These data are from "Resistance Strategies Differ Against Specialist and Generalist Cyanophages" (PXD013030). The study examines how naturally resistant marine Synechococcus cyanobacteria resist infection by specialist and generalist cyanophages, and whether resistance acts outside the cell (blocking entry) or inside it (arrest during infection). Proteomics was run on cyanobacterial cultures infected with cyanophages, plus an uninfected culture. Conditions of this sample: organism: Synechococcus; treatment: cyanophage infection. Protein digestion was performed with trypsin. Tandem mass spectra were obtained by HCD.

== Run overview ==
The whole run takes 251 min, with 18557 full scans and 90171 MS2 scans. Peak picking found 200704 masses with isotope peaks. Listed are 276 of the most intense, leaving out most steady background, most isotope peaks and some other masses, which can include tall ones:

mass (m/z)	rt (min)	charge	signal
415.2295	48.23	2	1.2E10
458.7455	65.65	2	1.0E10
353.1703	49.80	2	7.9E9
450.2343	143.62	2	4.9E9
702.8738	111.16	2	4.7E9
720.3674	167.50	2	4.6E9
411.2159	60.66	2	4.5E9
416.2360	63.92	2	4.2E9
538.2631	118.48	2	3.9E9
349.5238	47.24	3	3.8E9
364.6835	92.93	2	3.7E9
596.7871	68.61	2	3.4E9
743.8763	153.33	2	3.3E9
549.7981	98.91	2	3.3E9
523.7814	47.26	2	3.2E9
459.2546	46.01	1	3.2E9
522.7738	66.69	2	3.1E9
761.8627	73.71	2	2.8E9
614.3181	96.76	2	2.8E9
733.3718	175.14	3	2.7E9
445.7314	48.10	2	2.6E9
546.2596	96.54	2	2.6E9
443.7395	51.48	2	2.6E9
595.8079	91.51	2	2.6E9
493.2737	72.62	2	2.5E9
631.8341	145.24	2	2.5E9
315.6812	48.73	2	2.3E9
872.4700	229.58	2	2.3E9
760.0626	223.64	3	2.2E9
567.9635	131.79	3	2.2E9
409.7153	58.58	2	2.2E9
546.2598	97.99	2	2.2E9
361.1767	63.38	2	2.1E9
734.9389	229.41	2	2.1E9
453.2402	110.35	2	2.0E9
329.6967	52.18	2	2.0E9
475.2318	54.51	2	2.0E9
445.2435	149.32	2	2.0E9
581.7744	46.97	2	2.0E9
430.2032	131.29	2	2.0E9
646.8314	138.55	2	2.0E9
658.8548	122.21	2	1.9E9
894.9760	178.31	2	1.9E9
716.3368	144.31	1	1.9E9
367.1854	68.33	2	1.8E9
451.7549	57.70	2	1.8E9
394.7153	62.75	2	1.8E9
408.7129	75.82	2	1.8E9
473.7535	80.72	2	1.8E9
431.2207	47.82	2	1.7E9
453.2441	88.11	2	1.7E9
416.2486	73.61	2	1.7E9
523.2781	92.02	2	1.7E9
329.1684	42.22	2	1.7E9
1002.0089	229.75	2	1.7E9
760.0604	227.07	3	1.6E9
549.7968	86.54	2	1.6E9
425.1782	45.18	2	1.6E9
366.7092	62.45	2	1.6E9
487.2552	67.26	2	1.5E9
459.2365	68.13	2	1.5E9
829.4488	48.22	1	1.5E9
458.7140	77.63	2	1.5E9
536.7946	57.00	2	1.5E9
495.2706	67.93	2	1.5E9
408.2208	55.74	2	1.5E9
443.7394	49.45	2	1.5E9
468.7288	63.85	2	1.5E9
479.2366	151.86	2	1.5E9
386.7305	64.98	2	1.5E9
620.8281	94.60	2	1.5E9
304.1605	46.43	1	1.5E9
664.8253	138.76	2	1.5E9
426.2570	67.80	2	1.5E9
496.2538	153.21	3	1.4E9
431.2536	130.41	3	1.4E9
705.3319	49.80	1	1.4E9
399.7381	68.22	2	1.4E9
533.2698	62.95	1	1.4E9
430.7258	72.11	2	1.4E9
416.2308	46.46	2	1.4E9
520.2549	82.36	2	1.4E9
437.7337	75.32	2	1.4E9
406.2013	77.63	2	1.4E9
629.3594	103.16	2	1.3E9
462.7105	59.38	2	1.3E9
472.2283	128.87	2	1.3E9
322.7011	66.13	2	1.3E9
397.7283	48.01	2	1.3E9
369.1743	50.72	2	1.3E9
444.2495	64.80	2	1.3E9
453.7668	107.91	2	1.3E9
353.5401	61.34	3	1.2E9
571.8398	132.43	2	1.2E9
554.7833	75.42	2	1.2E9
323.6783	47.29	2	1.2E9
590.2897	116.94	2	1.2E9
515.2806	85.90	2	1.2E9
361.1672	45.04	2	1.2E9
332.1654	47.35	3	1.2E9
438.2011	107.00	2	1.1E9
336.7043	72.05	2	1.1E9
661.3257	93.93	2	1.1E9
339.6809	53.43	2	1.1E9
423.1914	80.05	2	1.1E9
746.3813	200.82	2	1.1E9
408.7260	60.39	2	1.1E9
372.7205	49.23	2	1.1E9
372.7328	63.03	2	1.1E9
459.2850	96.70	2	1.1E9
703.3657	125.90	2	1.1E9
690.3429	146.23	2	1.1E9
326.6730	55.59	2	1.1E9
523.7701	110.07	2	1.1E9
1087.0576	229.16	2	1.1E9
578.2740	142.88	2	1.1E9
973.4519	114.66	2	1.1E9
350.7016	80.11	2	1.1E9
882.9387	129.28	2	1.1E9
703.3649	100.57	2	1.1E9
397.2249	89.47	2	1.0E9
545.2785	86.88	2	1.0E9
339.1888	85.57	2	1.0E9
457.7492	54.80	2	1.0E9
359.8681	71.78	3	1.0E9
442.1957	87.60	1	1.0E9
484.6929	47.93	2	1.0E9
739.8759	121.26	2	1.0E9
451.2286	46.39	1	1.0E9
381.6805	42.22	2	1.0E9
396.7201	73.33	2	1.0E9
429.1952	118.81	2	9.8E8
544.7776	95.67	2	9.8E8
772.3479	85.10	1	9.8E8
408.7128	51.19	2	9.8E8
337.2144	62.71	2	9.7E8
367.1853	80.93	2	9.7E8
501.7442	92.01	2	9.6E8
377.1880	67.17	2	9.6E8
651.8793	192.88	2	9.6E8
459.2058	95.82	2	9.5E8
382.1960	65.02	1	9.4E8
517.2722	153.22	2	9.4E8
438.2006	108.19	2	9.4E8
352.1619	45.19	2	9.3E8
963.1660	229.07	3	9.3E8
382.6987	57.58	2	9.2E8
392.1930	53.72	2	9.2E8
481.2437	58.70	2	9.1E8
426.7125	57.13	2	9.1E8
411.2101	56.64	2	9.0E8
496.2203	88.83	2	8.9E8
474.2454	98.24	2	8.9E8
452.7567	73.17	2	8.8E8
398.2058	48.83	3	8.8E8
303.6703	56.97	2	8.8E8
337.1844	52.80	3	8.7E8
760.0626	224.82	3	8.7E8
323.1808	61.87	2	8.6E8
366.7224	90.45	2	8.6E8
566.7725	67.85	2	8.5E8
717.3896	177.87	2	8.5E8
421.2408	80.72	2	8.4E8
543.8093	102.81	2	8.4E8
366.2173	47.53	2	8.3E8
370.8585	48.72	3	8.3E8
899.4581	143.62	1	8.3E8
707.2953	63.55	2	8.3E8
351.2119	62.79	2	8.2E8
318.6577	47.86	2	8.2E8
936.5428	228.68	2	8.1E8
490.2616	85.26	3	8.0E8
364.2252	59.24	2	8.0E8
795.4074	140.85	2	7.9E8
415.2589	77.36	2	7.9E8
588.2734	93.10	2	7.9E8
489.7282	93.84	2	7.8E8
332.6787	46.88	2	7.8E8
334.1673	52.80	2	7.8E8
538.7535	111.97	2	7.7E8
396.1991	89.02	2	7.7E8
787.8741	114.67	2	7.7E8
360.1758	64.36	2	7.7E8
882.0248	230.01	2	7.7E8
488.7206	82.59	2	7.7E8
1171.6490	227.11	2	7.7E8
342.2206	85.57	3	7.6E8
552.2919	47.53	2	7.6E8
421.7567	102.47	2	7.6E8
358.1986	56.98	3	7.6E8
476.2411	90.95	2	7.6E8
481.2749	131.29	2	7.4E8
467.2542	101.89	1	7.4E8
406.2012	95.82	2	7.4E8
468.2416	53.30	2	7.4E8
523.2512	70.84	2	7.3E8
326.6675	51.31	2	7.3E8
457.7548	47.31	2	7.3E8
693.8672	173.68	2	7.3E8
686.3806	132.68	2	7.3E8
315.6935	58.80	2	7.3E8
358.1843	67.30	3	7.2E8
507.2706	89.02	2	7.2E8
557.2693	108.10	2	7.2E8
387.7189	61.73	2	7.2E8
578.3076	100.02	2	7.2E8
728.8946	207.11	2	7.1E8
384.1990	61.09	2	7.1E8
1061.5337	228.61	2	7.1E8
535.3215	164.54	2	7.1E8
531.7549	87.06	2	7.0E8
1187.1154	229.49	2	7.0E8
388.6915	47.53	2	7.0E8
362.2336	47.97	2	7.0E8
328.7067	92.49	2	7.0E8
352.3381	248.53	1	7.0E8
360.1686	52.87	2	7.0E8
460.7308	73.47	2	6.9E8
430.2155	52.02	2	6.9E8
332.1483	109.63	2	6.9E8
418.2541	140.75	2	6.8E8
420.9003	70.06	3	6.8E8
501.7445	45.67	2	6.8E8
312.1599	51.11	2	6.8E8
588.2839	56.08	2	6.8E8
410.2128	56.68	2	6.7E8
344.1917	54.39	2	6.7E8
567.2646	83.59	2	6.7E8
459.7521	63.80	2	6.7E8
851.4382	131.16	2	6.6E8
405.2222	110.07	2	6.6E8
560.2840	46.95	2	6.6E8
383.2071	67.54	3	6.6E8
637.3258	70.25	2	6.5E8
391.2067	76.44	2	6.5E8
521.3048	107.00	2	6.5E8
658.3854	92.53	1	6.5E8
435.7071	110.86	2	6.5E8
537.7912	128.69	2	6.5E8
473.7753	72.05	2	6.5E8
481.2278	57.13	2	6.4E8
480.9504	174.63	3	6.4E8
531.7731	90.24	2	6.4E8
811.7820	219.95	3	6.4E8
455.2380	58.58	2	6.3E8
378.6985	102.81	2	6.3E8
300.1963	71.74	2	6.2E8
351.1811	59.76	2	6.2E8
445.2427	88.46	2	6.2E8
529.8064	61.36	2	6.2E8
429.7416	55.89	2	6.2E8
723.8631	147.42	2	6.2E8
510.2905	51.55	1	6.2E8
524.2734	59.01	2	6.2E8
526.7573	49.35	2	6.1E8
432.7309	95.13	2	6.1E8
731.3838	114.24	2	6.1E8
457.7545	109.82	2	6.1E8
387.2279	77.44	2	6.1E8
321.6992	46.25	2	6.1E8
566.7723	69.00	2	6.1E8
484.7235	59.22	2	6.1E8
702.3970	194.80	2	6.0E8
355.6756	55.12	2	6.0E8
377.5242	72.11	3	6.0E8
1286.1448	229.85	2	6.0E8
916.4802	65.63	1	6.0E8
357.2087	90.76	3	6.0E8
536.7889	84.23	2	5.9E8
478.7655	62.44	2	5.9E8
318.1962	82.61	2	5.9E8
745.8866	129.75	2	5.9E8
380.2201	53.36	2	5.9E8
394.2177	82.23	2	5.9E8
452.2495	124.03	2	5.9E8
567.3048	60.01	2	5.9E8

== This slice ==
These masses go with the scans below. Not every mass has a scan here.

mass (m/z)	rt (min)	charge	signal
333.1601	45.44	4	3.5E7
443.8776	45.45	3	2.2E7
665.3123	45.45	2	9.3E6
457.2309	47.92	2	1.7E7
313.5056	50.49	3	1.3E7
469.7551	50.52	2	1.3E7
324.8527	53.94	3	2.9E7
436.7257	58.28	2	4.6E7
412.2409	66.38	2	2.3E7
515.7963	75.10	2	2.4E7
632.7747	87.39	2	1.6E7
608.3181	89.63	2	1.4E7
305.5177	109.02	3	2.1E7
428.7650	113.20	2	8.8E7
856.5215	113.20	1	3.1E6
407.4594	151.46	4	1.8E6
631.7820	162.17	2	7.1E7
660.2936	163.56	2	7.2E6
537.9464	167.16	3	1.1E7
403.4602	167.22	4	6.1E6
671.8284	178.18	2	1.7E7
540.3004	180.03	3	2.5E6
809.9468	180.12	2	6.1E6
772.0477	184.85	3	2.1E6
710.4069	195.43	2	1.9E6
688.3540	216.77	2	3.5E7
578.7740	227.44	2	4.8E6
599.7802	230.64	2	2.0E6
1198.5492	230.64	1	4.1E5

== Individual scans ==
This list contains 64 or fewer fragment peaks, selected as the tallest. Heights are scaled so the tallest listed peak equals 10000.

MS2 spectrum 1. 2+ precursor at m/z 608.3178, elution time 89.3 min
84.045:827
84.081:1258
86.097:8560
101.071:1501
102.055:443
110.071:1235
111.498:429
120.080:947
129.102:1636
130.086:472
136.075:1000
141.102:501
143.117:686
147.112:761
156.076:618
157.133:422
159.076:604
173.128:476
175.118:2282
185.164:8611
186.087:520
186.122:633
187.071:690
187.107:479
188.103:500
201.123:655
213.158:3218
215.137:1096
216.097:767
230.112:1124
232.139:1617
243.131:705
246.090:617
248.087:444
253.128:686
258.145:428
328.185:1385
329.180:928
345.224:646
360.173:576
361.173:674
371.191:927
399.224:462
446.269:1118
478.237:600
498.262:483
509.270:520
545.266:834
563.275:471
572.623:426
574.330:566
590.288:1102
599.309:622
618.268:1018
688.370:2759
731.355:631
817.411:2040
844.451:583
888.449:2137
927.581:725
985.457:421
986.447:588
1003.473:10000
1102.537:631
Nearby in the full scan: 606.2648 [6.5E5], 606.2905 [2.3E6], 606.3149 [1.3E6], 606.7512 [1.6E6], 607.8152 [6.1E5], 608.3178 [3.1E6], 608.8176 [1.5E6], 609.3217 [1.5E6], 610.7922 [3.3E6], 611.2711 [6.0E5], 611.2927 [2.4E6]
Peptide: LVDAENQTLGR
Est. probability: 99%
Matched peaks: y1 at 175.118 | y2 at 232.139 | y3 at 345.224 | y4 at 446.269 | y5 at 574.330 | y6 at 688.370 | y7 at 817.411 | y8 at 888.449 | y9 at 1003.473 | y10 at 1102.537 | b2 at 213.158 | b3 at 328.185 | b4 at 399.224 | y9-H2O at 985.457 | y9-NH3 at 986.447 | a2 at 185.164 | p-H2O²⁺ at 599.309 | DA-CO internal at 159.076 | DA internal at 187.071 | TL internal at 215.137 | QT internal at 230.112 | E-H2O immonium at 84.045 | L/I immonium at 86.097 | Q immonium at 101.071 | E immonium at 102.055

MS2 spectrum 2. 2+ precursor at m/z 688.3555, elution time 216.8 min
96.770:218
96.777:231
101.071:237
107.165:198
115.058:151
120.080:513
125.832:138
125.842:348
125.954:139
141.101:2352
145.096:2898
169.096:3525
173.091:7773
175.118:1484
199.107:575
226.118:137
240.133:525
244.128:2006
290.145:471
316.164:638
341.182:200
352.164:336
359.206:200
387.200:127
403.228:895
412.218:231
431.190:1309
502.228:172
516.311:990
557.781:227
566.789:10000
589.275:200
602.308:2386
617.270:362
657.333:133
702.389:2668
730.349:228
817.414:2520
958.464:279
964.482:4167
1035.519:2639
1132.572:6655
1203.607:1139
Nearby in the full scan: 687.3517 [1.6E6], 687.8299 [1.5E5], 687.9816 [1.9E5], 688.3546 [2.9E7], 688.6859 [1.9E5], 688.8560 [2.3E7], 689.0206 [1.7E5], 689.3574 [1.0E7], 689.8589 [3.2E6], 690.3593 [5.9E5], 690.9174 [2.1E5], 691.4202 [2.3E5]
Peptide: TAAPAFDWLLDR
Est. probability: 90%
Matched peaks: y1 at 175.118 | y2 at 290.145 | y3 at 403.228 | y4 at 516.311 | y5 at 702.389 | y6 at 817.414 | y7 at 964.482 | y8 at 1035.519 | y9 at 1132.572 | y9²⁺ at 566.789 | y10 at 1203.607 | y10²⁺ at 602.308 | b2 at 173.091 | b3 at 244.128 | b4 at 341.182 | b5 at 412.218 | y9-H2O²⁺ at 557.781 | b3-H2O at 226.118 | a2 at 145.096 | AP-CO internal at 141.101 | AP internal at 169.096 | AAP internal at 240.133 | PAF internal at 316.164 | APAF internal at 387.200 | PAFD internal at 431.190 | PAFDW internal at 617.270 | PAFDWL internal at 730.349 | F immonium at 120.080

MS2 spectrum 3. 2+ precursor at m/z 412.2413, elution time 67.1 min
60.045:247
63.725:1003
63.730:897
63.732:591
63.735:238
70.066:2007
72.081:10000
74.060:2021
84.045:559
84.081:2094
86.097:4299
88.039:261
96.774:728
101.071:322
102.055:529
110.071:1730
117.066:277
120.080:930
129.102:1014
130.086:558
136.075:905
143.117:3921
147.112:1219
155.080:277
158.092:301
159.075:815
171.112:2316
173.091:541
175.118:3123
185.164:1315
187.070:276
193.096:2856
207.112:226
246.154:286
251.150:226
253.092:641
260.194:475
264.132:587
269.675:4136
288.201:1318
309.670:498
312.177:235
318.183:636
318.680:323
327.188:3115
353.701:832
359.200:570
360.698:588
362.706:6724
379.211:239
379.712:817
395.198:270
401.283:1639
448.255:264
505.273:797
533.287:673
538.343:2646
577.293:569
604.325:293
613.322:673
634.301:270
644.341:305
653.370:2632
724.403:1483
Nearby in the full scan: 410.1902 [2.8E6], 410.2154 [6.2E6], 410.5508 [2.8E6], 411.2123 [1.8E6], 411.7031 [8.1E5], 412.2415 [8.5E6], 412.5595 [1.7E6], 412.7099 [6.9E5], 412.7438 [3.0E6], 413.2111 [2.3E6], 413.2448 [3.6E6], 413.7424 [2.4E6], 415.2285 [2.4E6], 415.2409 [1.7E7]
Peptide: VADHLLR
Est. probability: 99%
Matched peaks: y1 at 175.118 | y2 at 288.201 | y3 at 401.283 | y4 at 538.343 | y4²⁺ at 269.675 | y5 at 653.370 | y5²⁺ at 327.188 | y6 at 724.403 | y6²⁺ at 362.706 | b2 at 171.112 | y1-NH3 at 158.092 | y5-H2O²⁺ at 318.183 | y6-H2O²⁺ at 353.701 | a2 at 143.117 | AD-CO internal at 159.075 | AD internal at 187.070 | HL internal at 251.150 | DH internal at 253.092 | V immonium at 72.081 | L/I immonium at 86.097 | D immonium at 88.039 | H immonium at 110.071

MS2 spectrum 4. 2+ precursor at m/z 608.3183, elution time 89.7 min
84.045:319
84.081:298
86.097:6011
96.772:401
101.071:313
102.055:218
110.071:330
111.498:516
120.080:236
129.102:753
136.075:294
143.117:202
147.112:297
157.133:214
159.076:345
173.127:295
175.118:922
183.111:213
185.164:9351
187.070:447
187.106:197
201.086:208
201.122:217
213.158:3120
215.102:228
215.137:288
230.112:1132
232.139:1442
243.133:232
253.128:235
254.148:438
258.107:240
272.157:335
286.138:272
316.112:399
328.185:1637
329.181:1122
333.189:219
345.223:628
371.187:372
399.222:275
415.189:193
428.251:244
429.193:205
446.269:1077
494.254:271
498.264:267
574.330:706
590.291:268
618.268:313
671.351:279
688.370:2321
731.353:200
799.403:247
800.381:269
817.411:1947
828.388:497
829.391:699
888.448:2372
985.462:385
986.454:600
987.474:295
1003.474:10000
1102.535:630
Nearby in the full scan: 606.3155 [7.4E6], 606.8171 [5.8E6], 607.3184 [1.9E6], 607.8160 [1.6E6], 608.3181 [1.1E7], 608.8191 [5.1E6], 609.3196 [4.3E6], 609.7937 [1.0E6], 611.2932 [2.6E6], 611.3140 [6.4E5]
The same precursor as scan 1 and at about the same time. Shared peaks include scan 1's y3, y4, y5, y6, y7, y8, y9 and y10.
Peptide: LVDAENQTLGR
Est. probability: 99%
Matched peaks: y1 at 175.118 | y2 at 232.139 | y3 at 345.223 | y4 at 446.269 | y5 at 574.330 | y6 at 688.370 | y7 at 817.411 | y8 at 888.448 | y9 at 1003.474 | y10 at 1102.535 | b2 at 213.158 | b3 at 328.185 | b4 at 399.222 | y7-H2O at 799.403 | y7-NH3 at 800.381 | y9-H2O at 985.462 | y9-NH3 at 986.454 | a2 at 185.164 | DA-CO internal at 159.076 | DA internal at 187.070 | VD-CO internal at 187.106 | AE internal at 201.086 | VD internal at 215.102 | TL internal at 215.137 | QT internal at 230.112 | TLG-H2O internal at 254.148 | TLG internal at 272.157 | VDA internal at 286.138 | DAE internal at 316.112 | E-H2O immonium at 84.045 | L/I immonium at 86.097 | Q immonium at 101.071 | E immonium at 102.055

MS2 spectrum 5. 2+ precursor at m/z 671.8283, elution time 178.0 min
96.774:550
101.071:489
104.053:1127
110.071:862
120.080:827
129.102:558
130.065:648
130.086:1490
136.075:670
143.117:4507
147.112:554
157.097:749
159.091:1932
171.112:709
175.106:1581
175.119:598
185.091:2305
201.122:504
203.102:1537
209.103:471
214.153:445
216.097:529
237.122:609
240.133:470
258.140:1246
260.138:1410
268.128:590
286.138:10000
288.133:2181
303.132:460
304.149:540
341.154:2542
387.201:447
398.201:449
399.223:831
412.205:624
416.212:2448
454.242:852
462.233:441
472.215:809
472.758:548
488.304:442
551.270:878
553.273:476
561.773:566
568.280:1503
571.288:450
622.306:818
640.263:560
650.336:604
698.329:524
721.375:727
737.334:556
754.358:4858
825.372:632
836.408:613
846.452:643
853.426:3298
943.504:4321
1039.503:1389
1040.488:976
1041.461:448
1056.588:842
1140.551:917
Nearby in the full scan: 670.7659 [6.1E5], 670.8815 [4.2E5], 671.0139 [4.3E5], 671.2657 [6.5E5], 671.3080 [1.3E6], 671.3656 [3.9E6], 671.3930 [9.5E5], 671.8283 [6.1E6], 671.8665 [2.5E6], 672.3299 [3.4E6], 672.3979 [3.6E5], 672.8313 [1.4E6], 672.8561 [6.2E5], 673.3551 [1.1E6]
Peptide: TTTWVWNLHAN
Est. probability: 99%
Matched peaks: y3 at 341.154 | y4 at 454.242 | y5 at 568.280 | y6 at 754.358 | y7 at 853.426 | y8 at 1039.503 | y9 at 1140.551 | b2 at 203.102 | b3 at 304.149 | y6-NH3 at 737.334 | b2-H2O at 185.091 | b3-H2O at 286.138 | b4-H2O at 472.215 | b5-H2O at 571.288 | b9-NH3²⁺ at 561.773 | a2 at 175.106 | HA internal at 209.103 | TW-CO internal at 260.138 | TW internal at 288.133 | TWV internal at 387.201 | WNLH internal at 551.270 | H immonium at 110.071 | W immonium at 159.091

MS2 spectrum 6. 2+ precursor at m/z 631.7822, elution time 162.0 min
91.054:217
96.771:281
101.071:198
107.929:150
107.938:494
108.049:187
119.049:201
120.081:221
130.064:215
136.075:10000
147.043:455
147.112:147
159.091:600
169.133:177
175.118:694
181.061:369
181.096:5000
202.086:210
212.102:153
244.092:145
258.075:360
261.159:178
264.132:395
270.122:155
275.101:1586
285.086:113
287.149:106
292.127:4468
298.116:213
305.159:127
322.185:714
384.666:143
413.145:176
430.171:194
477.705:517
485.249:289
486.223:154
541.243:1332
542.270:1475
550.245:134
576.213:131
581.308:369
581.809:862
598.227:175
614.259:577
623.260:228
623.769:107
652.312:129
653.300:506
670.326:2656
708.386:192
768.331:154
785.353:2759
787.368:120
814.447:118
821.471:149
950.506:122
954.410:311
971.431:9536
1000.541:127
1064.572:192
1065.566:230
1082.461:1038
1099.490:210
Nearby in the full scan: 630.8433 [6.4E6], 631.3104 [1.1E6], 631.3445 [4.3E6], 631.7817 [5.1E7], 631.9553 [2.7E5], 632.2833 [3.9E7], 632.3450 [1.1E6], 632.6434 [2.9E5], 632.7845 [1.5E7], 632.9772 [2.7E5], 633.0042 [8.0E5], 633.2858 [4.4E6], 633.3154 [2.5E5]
Peptide: YQWDQGYFR
Est. probability: 99%
Matched peaks: y1 at 175.118 | y2 at 322.185 | y3 at 485.249 | y4 at 542.270 | y5 at 670.326 | y6 at 785.353 | y7 at 971.431 | y7²⁺ at 486.223 | y8 at 1099.490 | y8²⁺ at 550.245 | b2 at 292.127 | y2-NH3 at 305.159 | y5-NH3 at 653.300 | y6-NH3 at 768.331 | y6-NH3²⁺ at 384.666 | y7-NH3 at 954.410 | y7-NH3²⁺ at 477.705 | y8-NH3 at 1082.461 | y8-H2O²⁺ at 541.243 | b2-NH3 at 275.101 | a2 at 264.132 | p-NH3²⁺ at 623.260 | DQ internal at 244.092 | QWD internal at 430.171 | Q immonium at 101.071 | F immonium at 120.081 | Y immonium at 136.075 | W immonium at 159.091

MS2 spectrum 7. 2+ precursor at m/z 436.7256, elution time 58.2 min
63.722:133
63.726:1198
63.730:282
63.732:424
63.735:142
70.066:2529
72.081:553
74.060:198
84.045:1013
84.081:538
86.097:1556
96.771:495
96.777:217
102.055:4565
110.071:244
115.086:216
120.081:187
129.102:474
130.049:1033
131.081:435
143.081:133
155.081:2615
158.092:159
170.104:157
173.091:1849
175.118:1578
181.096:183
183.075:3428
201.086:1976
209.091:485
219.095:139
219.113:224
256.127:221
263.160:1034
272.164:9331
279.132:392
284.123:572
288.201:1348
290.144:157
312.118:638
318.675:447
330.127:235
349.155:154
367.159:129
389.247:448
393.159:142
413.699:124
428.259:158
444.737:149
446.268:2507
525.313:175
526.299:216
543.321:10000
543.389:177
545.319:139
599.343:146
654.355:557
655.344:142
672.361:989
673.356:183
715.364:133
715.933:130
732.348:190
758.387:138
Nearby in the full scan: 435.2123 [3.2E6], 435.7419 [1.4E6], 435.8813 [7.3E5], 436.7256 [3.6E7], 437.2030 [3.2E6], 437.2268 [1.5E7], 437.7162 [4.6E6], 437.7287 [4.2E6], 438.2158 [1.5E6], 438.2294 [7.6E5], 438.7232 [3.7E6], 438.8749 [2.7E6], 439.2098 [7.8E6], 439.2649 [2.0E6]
Peptide: EAEPGTIR
Est. probability: 99%
Matched peaks: y1 at 175.118 | y2 at 288.201 | y3 at 389.247 | y4 at 446.268 | y5 at 543.321 | y5²⁺ at 272.164 | y6 at 672.361 | b2 at 201.086 | b3 at 330.127 | y1-NH3 at 158.092 | y4-H2O at 428.259 | y5-H2O at 525.313 | y5-NH3 at 526.299 | y5-H2O²⁺ at 263.160 | y6-H2O at 654.355 | b2-H2O at 183.075 | b3-H2O at 312.118 | a1 at 102.055 | a2 at 173.091 | PG internal at 155.081 | PGT internal at 256.127 | EPG internal at 284.123 | P immonium at 70.066 | T immonium at 74.060 | E-H2O immonium at 84.045 | L/I immonium at 86.097

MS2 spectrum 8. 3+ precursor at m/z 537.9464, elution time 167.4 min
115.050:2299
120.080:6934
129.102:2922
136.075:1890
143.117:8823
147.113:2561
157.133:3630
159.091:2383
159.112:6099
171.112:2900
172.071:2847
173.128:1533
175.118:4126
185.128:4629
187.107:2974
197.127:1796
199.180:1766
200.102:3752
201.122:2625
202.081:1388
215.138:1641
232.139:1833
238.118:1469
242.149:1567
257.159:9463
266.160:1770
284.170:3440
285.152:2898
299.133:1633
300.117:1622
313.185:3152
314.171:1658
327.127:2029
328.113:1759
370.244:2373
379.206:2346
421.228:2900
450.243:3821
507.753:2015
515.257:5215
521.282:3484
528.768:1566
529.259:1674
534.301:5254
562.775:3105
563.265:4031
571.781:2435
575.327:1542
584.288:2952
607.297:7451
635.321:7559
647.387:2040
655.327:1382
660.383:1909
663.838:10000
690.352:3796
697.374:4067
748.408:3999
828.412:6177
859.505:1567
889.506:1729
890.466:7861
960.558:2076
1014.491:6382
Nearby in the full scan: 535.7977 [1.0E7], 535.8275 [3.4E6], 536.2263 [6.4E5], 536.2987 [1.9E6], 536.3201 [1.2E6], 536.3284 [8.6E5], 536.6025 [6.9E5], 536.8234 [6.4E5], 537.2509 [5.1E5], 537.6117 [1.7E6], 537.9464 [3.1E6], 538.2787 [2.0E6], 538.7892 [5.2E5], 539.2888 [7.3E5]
Peptide: GGGILAQWMLYHHK at M+1
Est. probability: 85%
Competing matches: GGGIIAQWMLYHHK at M+1, 15%
Matched peaks, taking the likeliest candidate: y1 at 147.113 | y2 at 284.170 | y3 at 421.228 | y4 at 584.288 | y5 at 697.374 | y6 at 828.412 | y7 at 1014.491 | y7²⁺ at 507.753 | y8²⁺ at 571.781 | y9²⁺ at 607.297 | y10²⁺ at 663.838 | b2 at 115.050 | b3 at 172.071 | b4 at 285.152 | y1-H2O at 129.102 | y2-H2O at 266.160 | y8-NH3²⁺ at 563.265 | b12-H2O²⁺ at 655.327 | a4 at 257.159 | LAQ internal at 313.185 | Y immonium at 136.075 | W immonium at 159.091

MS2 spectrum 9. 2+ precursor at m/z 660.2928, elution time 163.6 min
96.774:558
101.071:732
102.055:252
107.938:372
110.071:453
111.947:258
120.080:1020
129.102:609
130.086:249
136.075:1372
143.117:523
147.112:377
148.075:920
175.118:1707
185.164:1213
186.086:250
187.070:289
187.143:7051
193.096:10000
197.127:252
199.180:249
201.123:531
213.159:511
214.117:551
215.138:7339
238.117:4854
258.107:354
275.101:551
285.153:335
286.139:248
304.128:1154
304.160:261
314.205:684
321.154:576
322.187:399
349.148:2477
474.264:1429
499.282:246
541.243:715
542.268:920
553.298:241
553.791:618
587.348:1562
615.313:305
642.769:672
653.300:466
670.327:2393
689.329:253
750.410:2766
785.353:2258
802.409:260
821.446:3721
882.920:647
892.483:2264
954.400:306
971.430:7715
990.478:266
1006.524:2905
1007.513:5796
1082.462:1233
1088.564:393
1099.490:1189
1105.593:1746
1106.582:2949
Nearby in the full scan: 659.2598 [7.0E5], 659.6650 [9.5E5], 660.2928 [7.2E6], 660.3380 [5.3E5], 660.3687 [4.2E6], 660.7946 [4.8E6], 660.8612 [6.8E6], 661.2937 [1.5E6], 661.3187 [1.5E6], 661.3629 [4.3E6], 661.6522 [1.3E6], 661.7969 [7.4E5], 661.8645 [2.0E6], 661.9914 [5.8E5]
Relative to scan 6, the neutral mass is about 57.02 Da heavier. The peaks in common include scan 6's y1, y2, y4, y5, y6, y7 and y8. Moved by the same mass: scan 6's b2 to 349.148.
Peptide: [Carbamidomethyl]-YQWDQGYFR
Est. probability: 85%
Matched peaks: y1 at 175.118 | y2 at 322.187 | y4 at 542.268 | y5 at 670.327 | y6 at 785.353 | y7 at 971.430 | y8 at 1099.490 | b2 at 349.148 | y5-NH3 at 653.300 | y7-NH3 at 954.400 | y8-NH3 at 1082.462 | y8-H2O²⁺ at 541.243 | a1 at 193.096 | a2 at 321.154 | Q immonium at 101.071 | F immonium at 120.080 | Y immonium at 136.075

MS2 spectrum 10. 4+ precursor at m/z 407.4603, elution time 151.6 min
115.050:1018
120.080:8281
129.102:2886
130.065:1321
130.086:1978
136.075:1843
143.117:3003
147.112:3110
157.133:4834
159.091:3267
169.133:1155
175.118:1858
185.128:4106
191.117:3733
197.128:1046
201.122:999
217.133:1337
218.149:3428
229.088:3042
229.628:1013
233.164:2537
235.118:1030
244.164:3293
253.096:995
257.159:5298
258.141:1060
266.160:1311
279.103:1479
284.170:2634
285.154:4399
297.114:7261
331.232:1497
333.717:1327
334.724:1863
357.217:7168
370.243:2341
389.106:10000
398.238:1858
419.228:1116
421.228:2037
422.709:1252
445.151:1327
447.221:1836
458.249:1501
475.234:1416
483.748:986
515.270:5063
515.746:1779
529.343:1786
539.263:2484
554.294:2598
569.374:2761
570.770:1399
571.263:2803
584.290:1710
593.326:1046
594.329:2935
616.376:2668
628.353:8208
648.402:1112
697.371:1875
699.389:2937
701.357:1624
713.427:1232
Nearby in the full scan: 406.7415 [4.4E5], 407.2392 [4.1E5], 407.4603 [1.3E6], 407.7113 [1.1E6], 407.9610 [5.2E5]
Peptide: GGGILAQWM[Oxidation]LYHHK
Est. probability: 50%
Competing matches: GGGIIAQWM[Oxidation]LYHHK, 50%
Matched peaks, taking the likeliest candidate: y1 at 147.112 | y2 at 284.170 | y3 at 421.228 | y4 at 584.290 | y5 at 697.371 | y6²⁺ at 422.709 | y7²⁺ at 515.746 | b2 at 115.050 | b4 at 285.154 | b5 at 398.238 | y1-H2O at 129.102 | y1-NH3 at 130.086 | y2-H2O at 266.160 | y7-CH4SO²⁺ at 483.748 | y8-NH3²⁺ at 571.263 | a4 at 257.159 | a5 at 370.243 | Y immonium at 136.075 | W immonium at 159.091

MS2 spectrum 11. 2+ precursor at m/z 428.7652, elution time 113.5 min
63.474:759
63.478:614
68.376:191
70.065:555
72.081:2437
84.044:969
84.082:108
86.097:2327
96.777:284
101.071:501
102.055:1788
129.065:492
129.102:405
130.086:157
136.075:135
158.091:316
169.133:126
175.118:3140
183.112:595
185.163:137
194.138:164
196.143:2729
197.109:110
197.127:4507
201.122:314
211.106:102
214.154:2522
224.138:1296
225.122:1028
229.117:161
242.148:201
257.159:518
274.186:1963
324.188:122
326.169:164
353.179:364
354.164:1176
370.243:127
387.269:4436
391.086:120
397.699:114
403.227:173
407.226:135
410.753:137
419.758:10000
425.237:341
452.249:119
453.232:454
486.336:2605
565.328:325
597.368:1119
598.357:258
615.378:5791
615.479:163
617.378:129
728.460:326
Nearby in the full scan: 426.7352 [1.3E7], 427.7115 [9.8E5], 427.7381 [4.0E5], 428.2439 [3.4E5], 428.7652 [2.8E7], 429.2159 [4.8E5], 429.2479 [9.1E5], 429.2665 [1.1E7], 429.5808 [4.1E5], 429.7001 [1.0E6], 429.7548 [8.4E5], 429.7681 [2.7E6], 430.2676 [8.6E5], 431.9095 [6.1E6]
Peptide: QIEVLVR
Est. probability: 99%
Matched peaks: y1 at 175.118 | y2 at 274.186 | y3 at 387.269 | y4 at 486.336 | y5 at 615.378 | y6 at 728.460 | b2 at 242.148 | y1-NH3 at 158.091 | y2-NH3 at 257.159 | y3-NH3 at 370.243 | y5-H2O at 597.368 | y5-NH3 at 598.357 | b2-H2O at 224.138 | b2-NH3 at 225.122 | b3-H2O at 353.179 | b3-NH3 at 354.164 | b4-H2O at 452.249 | b4-NH3 at 453.232 | b5-H2O at 565.328 | a1 at 101.071 | a2 at 214.154 | p-H2O²⁺ at 419.758 | EV-CO internal at 201.122 | EV-H2O internal at 211.106 | EV internal at 229.117 | V immonium at 72.081 | E-H2O immonium at 84.044 | L/I immonium at 86.097 | E immonium at 102.055

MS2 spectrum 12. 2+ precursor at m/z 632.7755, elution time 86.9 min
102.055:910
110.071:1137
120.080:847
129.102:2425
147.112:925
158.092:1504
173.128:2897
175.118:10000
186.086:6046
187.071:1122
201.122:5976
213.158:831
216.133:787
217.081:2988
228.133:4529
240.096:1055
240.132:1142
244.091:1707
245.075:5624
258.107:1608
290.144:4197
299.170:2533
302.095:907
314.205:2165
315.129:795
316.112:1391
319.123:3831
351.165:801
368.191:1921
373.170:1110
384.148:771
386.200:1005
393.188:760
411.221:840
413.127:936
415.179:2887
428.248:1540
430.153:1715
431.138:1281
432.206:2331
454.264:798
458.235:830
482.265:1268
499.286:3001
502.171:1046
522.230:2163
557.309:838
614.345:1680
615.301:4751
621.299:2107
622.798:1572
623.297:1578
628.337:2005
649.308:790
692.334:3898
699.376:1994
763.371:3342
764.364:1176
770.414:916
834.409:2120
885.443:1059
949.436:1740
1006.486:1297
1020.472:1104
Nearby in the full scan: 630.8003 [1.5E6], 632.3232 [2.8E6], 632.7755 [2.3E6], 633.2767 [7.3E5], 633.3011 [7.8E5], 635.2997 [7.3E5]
Peptide: DEADAAAVEAM[Oxidation]R
Est. probability: 99%
Matched peaks: y1 at 175.118 | y3 at 393.188 | y4 at 522.230 | y5 at 621.299 | y6 at 692.334 | y7 at 763.371 | y8 at 834.409 | y9 at 949.436 | y10 at 1020.472 | b2 at 245.075 | b3 at 316.112 | b4 at 431.138 | b5 at 502.171 | y1-NH3 at 158.092 | y4-CH4SO at 458.235 | y6-CH4SO at 628.337 | y7-CH4SO at 699.376 | y8-CH4SO at 770.414 | y9-CH4SO at 885.443 | b4-H2O at 413.127 | a2 at 217.081 | ADA internal at 258.107 | E immonium at 102.055

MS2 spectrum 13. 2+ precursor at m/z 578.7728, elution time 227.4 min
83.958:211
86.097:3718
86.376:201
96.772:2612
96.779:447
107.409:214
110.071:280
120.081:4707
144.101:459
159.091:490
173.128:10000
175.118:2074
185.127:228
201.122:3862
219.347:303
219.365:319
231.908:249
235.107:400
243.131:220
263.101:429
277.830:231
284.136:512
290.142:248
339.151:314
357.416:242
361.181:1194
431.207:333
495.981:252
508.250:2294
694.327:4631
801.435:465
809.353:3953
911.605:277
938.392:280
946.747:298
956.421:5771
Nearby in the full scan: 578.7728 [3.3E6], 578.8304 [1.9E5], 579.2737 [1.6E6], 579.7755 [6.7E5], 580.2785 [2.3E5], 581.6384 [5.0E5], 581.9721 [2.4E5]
Peptide: SLFDWFADR
Est. probability: 99%
Matched peaks: y1 at 175.118 | y2 at 290.142 | y3 at 361.181 | y4 at 508.250 | y5 at 694.327 | y6 at 809.353 | y7 at 956.421 | b2 at 201.122 | y5-NH3²⁺ at 339.151 | a2 at 173.128 | FD-CO internal at 235.107 | FD internal at 263.101 | L/I immonium at 86.097 | F immonium at 120.081 | W immonium at 159.091

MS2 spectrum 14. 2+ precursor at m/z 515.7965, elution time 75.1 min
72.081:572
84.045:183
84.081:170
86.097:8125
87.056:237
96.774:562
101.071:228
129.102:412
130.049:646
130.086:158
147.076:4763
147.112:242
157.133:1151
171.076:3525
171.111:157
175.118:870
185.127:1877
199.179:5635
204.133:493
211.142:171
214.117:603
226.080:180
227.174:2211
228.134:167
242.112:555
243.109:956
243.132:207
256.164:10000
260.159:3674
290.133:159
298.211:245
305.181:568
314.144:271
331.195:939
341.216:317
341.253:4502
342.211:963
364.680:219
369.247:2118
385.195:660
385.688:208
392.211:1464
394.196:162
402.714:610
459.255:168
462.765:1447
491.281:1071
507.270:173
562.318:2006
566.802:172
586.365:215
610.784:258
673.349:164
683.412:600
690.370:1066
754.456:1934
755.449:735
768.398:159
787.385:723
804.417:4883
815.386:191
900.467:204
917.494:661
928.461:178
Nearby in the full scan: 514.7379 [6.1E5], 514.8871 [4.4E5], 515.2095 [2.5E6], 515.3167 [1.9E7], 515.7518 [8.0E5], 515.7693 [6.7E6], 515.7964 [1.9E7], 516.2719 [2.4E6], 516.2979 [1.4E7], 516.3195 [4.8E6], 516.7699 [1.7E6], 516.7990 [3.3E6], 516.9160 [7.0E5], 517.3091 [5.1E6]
Peptide: LLNQAVSTGK
Est. probability: 99%
Matched peaks: y1 at 147.112 | y2 at 204.133 | y3 at 305.181 | y4 at 392.211 | y5 at 491.281 | y6 at 562.318 | y7 at 690.370 | y8 at 804.417 | y8²⁺ at 402.714 | y9 at 917.494 | y9²⁺ at 459.255 | b2 at 227.174 | b3 at 341.216 | y1-H2O at 129.102 | y1-NH3 at 130.086 | y7-NH3 at 673.349 | y8-NH3 at 787.385 | y8-NH3²⁺ at 394.196 | y9-NH3 at 900.467 | a2 at 199.179 | NQA internal at 314.144 | V immonium at 72.081 | Q-NH3 immonium at 84.045 | K-NH3 immonium at 84.081 | L/I immonium at 86.097 | N immonium at 87.056 | Q immonium at 101.071

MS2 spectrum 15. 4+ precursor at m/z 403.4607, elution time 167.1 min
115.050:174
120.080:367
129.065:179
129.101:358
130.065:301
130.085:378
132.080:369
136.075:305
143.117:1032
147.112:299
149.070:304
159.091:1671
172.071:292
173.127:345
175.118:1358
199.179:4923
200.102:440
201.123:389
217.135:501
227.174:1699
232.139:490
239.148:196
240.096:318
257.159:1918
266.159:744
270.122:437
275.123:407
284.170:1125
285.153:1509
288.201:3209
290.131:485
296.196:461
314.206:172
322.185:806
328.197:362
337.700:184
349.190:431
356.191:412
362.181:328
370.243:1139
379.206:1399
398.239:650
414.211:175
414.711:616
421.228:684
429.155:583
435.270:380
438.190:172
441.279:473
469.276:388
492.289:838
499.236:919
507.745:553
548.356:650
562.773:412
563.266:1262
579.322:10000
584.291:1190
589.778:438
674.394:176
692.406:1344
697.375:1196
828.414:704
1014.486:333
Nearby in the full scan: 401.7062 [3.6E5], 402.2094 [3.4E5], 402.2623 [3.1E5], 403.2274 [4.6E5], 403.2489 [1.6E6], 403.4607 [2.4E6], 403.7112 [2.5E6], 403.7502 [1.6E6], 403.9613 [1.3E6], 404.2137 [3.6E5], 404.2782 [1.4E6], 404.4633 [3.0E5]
Peptide: GGGILAQWMLYHHK
Est. probability: 50%
Competing matches: GGGIIAQWMLYHHK, 50%
Matched peaks, taking the likeliest candidate: y1 at 147.112 | y2 at 284.170 | y3 at 421.228 | y4 at 584.291 | y5 at 697.375 | y5²⁺ at 349.190 | y6 at 828.414 | y6²⁺ at 414.711 | y7 at 1014.486 | y7²⁺ at 507.745 | b2 at 115.050 | b3 at 172.071 | b4 at 285.153 | b5 at 398.239 | b6 at 469.276 | y1-H2O at 129.101 | y1-NH3 at 130.085 | y2-H2O at 266.159 | y7-NH3²⁺ at 499.236 | y8-NH3²⁺ at 563.266 | b7-H2O at 579.322 | a4 at 257.159 | a5 at 370.243 | a6 at 441.279 | IL-CO internal at 199.179 | AQ internal at 200.102 | IL internal at 227.174 | HH internal at 275.123 | LYH internal at 414.211 | Y immonium at 136.075 | W immonium at 159.091

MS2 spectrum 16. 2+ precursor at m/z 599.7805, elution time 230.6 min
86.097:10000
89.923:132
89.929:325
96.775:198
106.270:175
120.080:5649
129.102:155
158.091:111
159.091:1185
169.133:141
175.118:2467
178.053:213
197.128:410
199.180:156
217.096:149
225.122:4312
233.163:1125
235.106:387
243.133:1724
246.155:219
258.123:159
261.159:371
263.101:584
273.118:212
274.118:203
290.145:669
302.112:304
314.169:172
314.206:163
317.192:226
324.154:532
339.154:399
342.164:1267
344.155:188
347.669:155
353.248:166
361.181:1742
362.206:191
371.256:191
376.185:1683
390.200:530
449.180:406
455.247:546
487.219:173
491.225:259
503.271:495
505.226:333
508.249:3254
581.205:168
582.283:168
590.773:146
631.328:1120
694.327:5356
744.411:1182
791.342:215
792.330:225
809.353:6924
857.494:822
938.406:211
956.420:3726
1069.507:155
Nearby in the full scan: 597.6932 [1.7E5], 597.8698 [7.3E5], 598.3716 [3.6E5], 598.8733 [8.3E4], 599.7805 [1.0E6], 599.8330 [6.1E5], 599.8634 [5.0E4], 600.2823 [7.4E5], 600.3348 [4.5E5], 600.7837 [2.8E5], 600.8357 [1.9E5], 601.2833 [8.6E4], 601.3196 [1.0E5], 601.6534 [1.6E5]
Relative to scan 13, this peptide measures about 42.02 Da heavier. The peaks in common include scan 13's y1, y2, y3, y4, y5, y6 and y7. Moved by the same mass: scan 13's b2 to 243.133.
Peptide: [Acetyl]-SLFDWFADR
Est. probability: 99%
Matched peaks: y1 at 175.118 | y2 at 290.145 | y3 at 361.181 | y4 at 508.249 | y5 at 694.327 | y5²⁺ at 347.669 | y6 at 809.353 | y7 at 956.420 | y8 at 1069.507 | b2 at 243.133 | b3 at 390.200 | b4 at 505.226 | y1-NH3 at 158.091 | y2-NH3 at 273.118 | y3-NH3 at 344.155 | y4-NH3 at 491.225 | y5-NH3²⁺ at 339.154 | y6-H2O at 791.342 | y6-NH3 at 792.330 | y7-H2O at 938.406 | b2-H2O at 225.122 | b4-H2O at 487.219 | a3 at 362.206 | p-H2O²⁺ at 590.773 | LF-CO internal at 233.163 | FD-CO internal at 235.106 | LF internal at 261.159 | FD internal at 263.101 | DW-CO internal at 274.118 | DW internal at 302.112 | LFD internal at 376.185 | FDW internal at 449.180 | L/I immonium at 86.097 | F immonium at 120.080 | W immonium at 159.091

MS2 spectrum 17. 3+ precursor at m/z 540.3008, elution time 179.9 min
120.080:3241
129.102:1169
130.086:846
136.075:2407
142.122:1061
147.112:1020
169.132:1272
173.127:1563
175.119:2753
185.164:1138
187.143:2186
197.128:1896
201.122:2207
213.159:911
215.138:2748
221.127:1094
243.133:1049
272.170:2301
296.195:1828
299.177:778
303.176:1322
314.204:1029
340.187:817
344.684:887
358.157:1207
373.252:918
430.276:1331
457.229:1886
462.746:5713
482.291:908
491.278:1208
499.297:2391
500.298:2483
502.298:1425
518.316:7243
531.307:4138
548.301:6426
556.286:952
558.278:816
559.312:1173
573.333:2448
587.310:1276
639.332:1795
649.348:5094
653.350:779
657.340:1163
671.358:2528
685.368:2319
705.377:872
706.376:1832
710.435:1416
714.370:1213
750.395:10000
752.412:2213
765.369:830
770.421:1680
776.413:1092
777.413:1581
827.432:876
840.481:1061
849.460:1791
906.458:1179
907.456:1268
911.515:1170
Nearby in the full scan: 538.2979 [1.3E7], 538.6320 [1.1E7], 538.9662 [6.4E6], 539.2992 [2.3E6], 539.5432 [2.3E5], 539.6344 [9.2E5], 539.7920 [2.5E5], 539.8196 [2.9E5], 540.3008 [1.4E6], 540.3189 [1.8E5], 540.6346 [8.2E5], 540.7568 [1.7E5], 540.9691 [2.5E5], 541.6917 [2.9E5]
Peptide: ITVLEDVVTTGGSSLK
Est. probability: 99%
Matched peaks: y1 at 147.112 | y5 at 491.278 | y6 at 548.301 | y7 at 649.348 | y8 at 750.395 | y9 at 849.460 | y13²⁺ at 653.350 | b2 at 215.138 | b3 at 314.204 | b6 at 671.358 | b7 at 770.421 | y1-H2O at 129.102 | y1-NH3 at 130.086 | b2-H2O at 197.128 | b3-H2O at 296.195 | b7-H2O at 752.412 | a2 at 187.143 | LED internal at 358.157 | VLED internal at 457.229

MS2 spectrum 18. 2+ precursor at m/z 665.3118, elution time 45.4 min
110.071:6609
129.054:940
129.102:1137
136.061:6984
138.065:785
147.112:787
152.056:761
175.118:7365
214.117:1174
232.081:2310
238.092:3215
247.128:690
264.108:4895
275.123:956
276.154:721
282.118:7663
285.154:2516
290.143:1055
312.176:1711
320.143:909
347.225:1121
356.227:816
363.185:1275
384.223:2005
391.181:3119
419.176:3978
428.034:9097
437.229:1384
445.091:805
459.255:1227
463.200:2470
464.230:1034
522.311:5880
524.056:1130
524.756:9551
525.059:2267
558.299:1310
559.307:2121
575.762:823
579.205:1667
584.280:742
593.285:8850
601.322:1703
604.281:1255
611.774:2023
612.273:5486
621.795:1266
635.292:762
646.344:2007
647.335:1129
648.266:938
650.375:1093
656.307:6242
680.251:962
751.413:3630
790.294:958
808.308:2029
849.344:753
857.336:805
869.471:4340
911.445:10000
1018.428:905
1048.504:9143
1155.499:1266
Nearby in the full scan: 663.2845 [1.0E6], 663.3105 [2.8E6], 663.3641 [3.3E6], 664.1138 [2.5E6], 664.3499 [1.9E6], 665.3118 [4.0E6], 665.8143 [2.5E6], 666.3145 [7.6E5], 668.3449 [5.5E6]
Peptide: SGHHC[Carbamidomethyl]TQPLHR
Est. probability: 99%
Matched peaks: y1 at 175.118 | y2 at 312.176 | y4 at 522.311 | y5 at 650.375 | y6 at 751.413 | y7 at 911.445 | y8 at 1048.504 | y8²⁺ at 524.756 | y9²⁺ at 593.285 | y10²⁺ at 621.795 | b3 at 282.118 | b4 at 419.176 | b5 at 579.205 | b6 at 680.251 | b7 at 808.308 | b10 at 1155.499 | y9-H2O²⁺ at 584.280 | b3-H2O at 264.108 | b7-H2O at 790.294 | a4 at 391.181 | p-H2O²⁺ at 656.307 | HH-CO internal at 247.128 | HH internal at 275.123 | H immonium at 110.071

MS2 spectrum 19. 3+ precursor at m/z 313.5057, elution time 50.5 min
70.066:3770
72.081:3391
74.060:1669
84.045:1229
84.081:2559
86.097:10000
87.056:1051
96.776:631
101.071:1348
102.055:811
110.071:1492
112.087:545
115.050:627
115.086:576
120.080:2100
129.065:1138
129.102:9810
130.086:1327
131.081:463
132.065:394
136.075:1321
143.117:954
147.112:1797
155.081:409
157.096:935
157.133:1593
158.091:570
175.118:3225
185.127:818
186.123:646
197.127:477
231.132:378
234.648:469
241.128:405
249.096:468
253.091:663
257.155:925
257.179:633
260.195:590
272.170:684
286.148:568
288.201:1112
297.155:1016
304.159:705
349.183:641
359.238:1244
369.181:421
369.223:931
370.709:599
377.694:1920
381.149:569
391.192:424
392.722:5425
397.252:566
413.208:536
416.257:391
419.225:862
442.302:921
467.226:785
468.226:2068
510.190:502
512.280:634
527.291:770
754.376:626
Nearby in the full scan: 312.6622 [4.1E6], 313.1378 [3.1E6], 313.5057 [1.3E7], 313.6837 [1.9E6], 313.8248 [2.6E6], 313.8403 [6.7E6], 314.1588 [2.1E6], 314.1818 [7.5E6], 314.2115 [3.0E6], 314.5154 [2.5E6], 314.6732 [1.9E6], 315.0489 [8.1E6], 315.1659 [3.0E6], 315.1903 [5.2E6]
Peptide: LAGGQDHLK
Est. probability: 99%
Matched peaks: y1 at 147.112 | y1²⁺ at 74.060 | y2 at 260.195 | y3 at 397.252 | y4 at 512.280 | y6²⁺ at 349.183 | y7 at 754.376 | y7²⁺ at 377.694 | y8²⁺ at 413.208 | b2 at 185.127 | y1-H2O at 129.102 | y1-NH3 at 130.086 | y7-NH3²⁺ at 369.181 | a2 at 157.133 | QDH internal at 381.149 | Q-NH3 immonium at 84.045 | K-NH3 immonium at 84.081 | L/I immonium at 86.097 | Q immonium at 101.071 | H immonium at 110.071

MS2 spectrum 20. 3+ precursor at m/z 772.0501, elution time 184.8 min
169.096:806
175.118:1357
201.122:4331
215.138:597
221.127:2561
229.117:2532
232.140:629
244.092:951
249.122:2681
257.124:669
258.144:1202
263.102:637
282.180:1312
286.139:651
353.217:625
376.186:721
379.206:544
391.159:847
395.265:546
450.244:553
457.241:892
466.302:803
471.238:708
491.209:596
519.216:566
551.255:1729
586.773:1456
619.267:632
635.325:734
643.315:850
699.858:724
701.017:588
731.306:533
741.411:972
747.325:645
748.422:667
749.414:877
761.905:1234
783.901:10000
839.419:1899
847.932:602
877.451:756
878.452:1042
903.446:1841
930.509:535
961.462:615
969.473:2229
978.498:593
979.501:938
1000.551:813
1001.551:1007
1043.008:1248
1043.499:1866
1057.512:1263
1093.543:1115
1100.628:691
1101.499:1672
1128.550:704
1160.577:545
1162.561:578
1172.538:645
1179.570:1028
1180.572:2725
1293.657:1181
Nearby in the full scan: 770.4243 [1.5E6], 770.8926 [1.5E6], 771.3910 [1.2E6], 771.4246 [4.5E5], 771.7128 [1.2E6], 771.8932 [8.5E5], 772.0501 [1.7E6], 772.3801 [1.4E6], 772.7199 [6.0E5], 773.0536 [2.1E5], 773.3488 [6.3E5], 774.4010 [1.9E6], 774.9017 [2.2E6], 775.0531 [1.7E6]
Peptide: not identified

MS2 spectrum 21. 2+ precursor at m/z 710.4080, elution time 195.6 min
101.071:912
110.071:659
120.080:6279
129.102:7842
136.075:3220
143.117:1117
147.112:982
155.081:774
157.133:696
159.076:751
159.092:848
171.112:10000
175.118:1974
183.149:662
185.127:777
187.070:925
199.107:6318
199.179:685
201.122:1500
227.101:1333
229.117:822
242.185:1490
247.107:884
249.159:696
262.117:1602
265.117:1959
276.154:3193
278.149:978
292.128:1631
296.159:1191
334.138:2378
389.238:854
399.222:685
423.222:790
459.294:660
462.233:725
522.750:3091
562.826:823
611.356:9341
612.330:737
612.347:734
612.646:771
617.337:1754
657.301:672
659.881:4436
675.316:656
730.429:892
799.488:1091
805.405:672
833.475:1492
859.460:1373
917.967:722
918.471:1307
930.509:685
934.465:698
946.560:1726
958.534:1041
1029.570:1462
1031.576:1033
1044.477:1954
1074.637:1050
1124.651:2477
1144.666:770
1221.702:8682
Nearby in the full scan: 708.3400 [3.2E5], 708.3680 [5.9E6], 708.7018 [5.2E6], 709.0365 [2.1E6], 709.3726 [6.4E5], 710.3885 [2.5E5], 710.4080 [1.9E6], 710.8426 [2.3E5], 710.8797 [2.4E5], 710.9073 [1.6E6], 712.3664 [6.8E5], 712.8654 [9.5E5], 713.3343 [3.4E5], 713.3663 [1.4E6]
Peptide: TPPPDLPSLLLKE
Est. probability: 99%
Matched peaks: y2 at 276.154 | y3 at 389.238 | y7 at 799.488 | y10 at 1124.651 | y10²⁺ at 562.826 | y11 at 1221.702 | y11²⁺ at 611.356 | y12²⁺ at 659.881 | b2 at 199.107 | b3 at 296.159 | b8 at 805.405 | b10 at 1031.576 | b11 at 1144.666 | b3-H2O at 278.149 | a2 at 171.112 | SL internal at 201.122 | DL internal at 229.117 | LK internal at 242.185 | PPDL internal at 423.222

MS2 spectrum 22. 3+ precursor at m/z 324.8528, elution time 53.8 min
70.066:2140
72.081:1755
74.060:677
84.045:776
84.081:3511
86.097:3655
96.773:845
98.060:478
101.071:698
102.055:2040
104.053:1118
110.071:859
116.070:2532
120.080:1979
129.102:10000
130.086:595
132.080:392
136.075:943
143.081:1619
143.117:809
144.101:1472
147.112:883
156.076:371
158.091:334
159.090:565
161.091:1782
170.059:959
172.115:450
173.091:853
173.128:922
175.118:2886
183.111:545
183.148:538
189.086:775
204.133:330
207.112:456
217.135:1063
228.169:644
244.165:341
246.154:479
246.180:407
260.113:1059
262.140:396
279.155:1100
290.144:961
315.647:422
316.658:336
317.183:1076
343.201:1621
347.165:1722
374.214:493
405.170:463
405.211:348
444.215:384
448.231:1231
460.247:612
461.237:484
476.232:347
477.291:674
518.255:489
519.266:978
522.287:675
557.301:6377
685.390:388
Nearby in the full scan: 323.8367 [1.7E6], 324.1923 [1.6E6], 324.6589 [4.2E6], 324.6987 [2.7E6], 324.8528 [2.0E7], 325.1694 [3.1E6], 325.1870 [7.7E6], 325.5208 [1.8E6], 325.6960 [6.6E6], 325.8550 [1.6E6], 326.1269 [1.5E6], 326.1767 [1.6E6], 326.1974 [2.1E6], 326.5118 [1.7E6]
Peptide: STVKPLGDR
Est. probability: 99%
Matched peaks: y1 at 175.118 | y2 at 290.144 | y3 at 347.165 | y4 at 460.247 | y5 at 557.301 | y5²⁺ at 279.155 | y6 at 685.390 | y6²⁺ at 343.201 | b2 at 189.086 | y1-NH3 at 158.091 | a2 at 161.091 | P immonium at 70.066 | V immonium at 72.081 | T immonium at 74.060 | K-NH3 immonium at 84.081 | L/I immonium at 86.097

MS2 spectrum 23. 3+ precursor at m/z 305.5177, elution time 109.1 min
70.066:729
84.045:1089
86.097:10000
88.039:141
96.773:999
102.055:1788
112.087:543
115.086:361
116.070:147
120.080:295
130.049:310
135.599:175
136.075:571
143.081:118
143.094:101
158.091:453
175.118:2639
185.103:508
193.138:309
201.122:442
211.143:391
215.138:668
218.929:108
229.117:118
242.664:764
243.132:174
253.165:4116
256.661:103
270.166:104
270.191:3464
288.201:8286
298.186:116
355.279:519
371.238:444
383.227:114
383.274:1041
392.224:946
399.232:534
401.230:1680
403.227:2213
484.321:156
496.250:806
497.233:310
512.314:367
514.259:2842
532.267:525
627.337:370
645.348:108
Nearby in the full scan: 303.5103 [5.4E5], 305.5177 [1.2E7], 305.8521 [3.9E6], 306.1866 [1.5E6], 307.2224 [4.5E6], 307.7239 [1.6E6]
Peptide: RLLEDLR
Est. probability: 50%
Competing matches: RILEDLR, 50%
Matched peaks, taking the likeliest candidate: y1 at 175.118 | y2 at 288.201 | y3 at 403.227 | y4 at 532.267 | y5 at 645.348 | b2 at 270.191 | b2²⁺ at 135.599 | b3 at 383.274 | b4 at 512.314 | b4²⁺ at 256.661 | b5 at 627.337 | y1-NH3 at 158.091 | y4-H2O at 514.259 | b2-NH3 at 253.165 | a3 at 355.279 | a4 at 484.321 | DL-CO internal at 201.122 | LE-CO internal at 215.138 | DL internal at 229.117 | LE internal at 243.132 | E-H2O immonium at 84.045 | L/I immonium at 86.097 | D immonium at 88.039 | E immonium at 102.055 | R-NH3 immonium at 112.087

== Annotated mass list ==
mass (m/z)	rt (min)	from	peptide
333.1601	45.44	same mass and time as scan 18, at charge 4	SGHHC[Carbamidomethyl]TQPLHR
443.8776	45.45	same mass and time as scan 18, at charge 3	SGHHC[Carbamidomethyl]TQPLHR
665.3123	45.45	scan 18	SGHHC[Carbamidomethyl]TQPLHR
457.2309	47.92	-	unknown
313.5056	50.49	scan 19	LAGGQDHLK
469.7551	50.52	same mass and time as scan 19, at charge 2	LAGGQDHLK
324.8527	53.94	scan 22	STVKPLGDR
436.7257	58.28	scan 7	EAEPGTIR
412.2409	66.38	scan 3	VADHLLR
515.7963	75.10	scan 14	LLNQAVSTGK
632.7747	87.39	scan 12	DEADAAAVEAM[Oxidation]R
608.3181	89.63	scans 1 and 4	LVDAENQTLGR
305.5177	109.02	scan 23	RLLEDLR (I or L uncertain)
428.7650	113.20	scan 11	QIEVLVR
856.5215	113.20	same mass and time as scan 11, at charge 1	QIEVLVR
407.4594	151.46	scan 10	GGGILAQWM[Oxidation]LYHHK (I or L uncertain)
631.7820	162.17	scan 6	YQWDQGYFR
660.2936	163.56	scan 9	[Carbamidomethyl]-YQWDQGYFR
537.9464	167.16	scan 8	GGGILAQWMLYHHK at M+1
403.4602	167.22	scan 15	GGGILAQWMLYHHK (I or L uncertain)
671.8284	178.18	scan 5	TTTWVWNLHAN
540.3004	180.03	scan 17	ITVLEDVVTTGGSSLK
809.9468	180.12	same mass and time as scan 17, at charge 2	ITVLEDVVTTGGSSLK
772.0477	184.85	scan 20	unknown
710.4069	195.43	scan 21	TPPPDLPSLLLKE
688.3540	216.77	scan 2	TAAPAFDWLLDR
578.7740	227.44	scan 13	SLFDWFADR
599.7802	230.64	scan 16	[Acetyl]-SLFDWFADR
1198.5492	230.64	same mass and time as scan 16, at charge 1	[Acetyl]-SLFDWFADR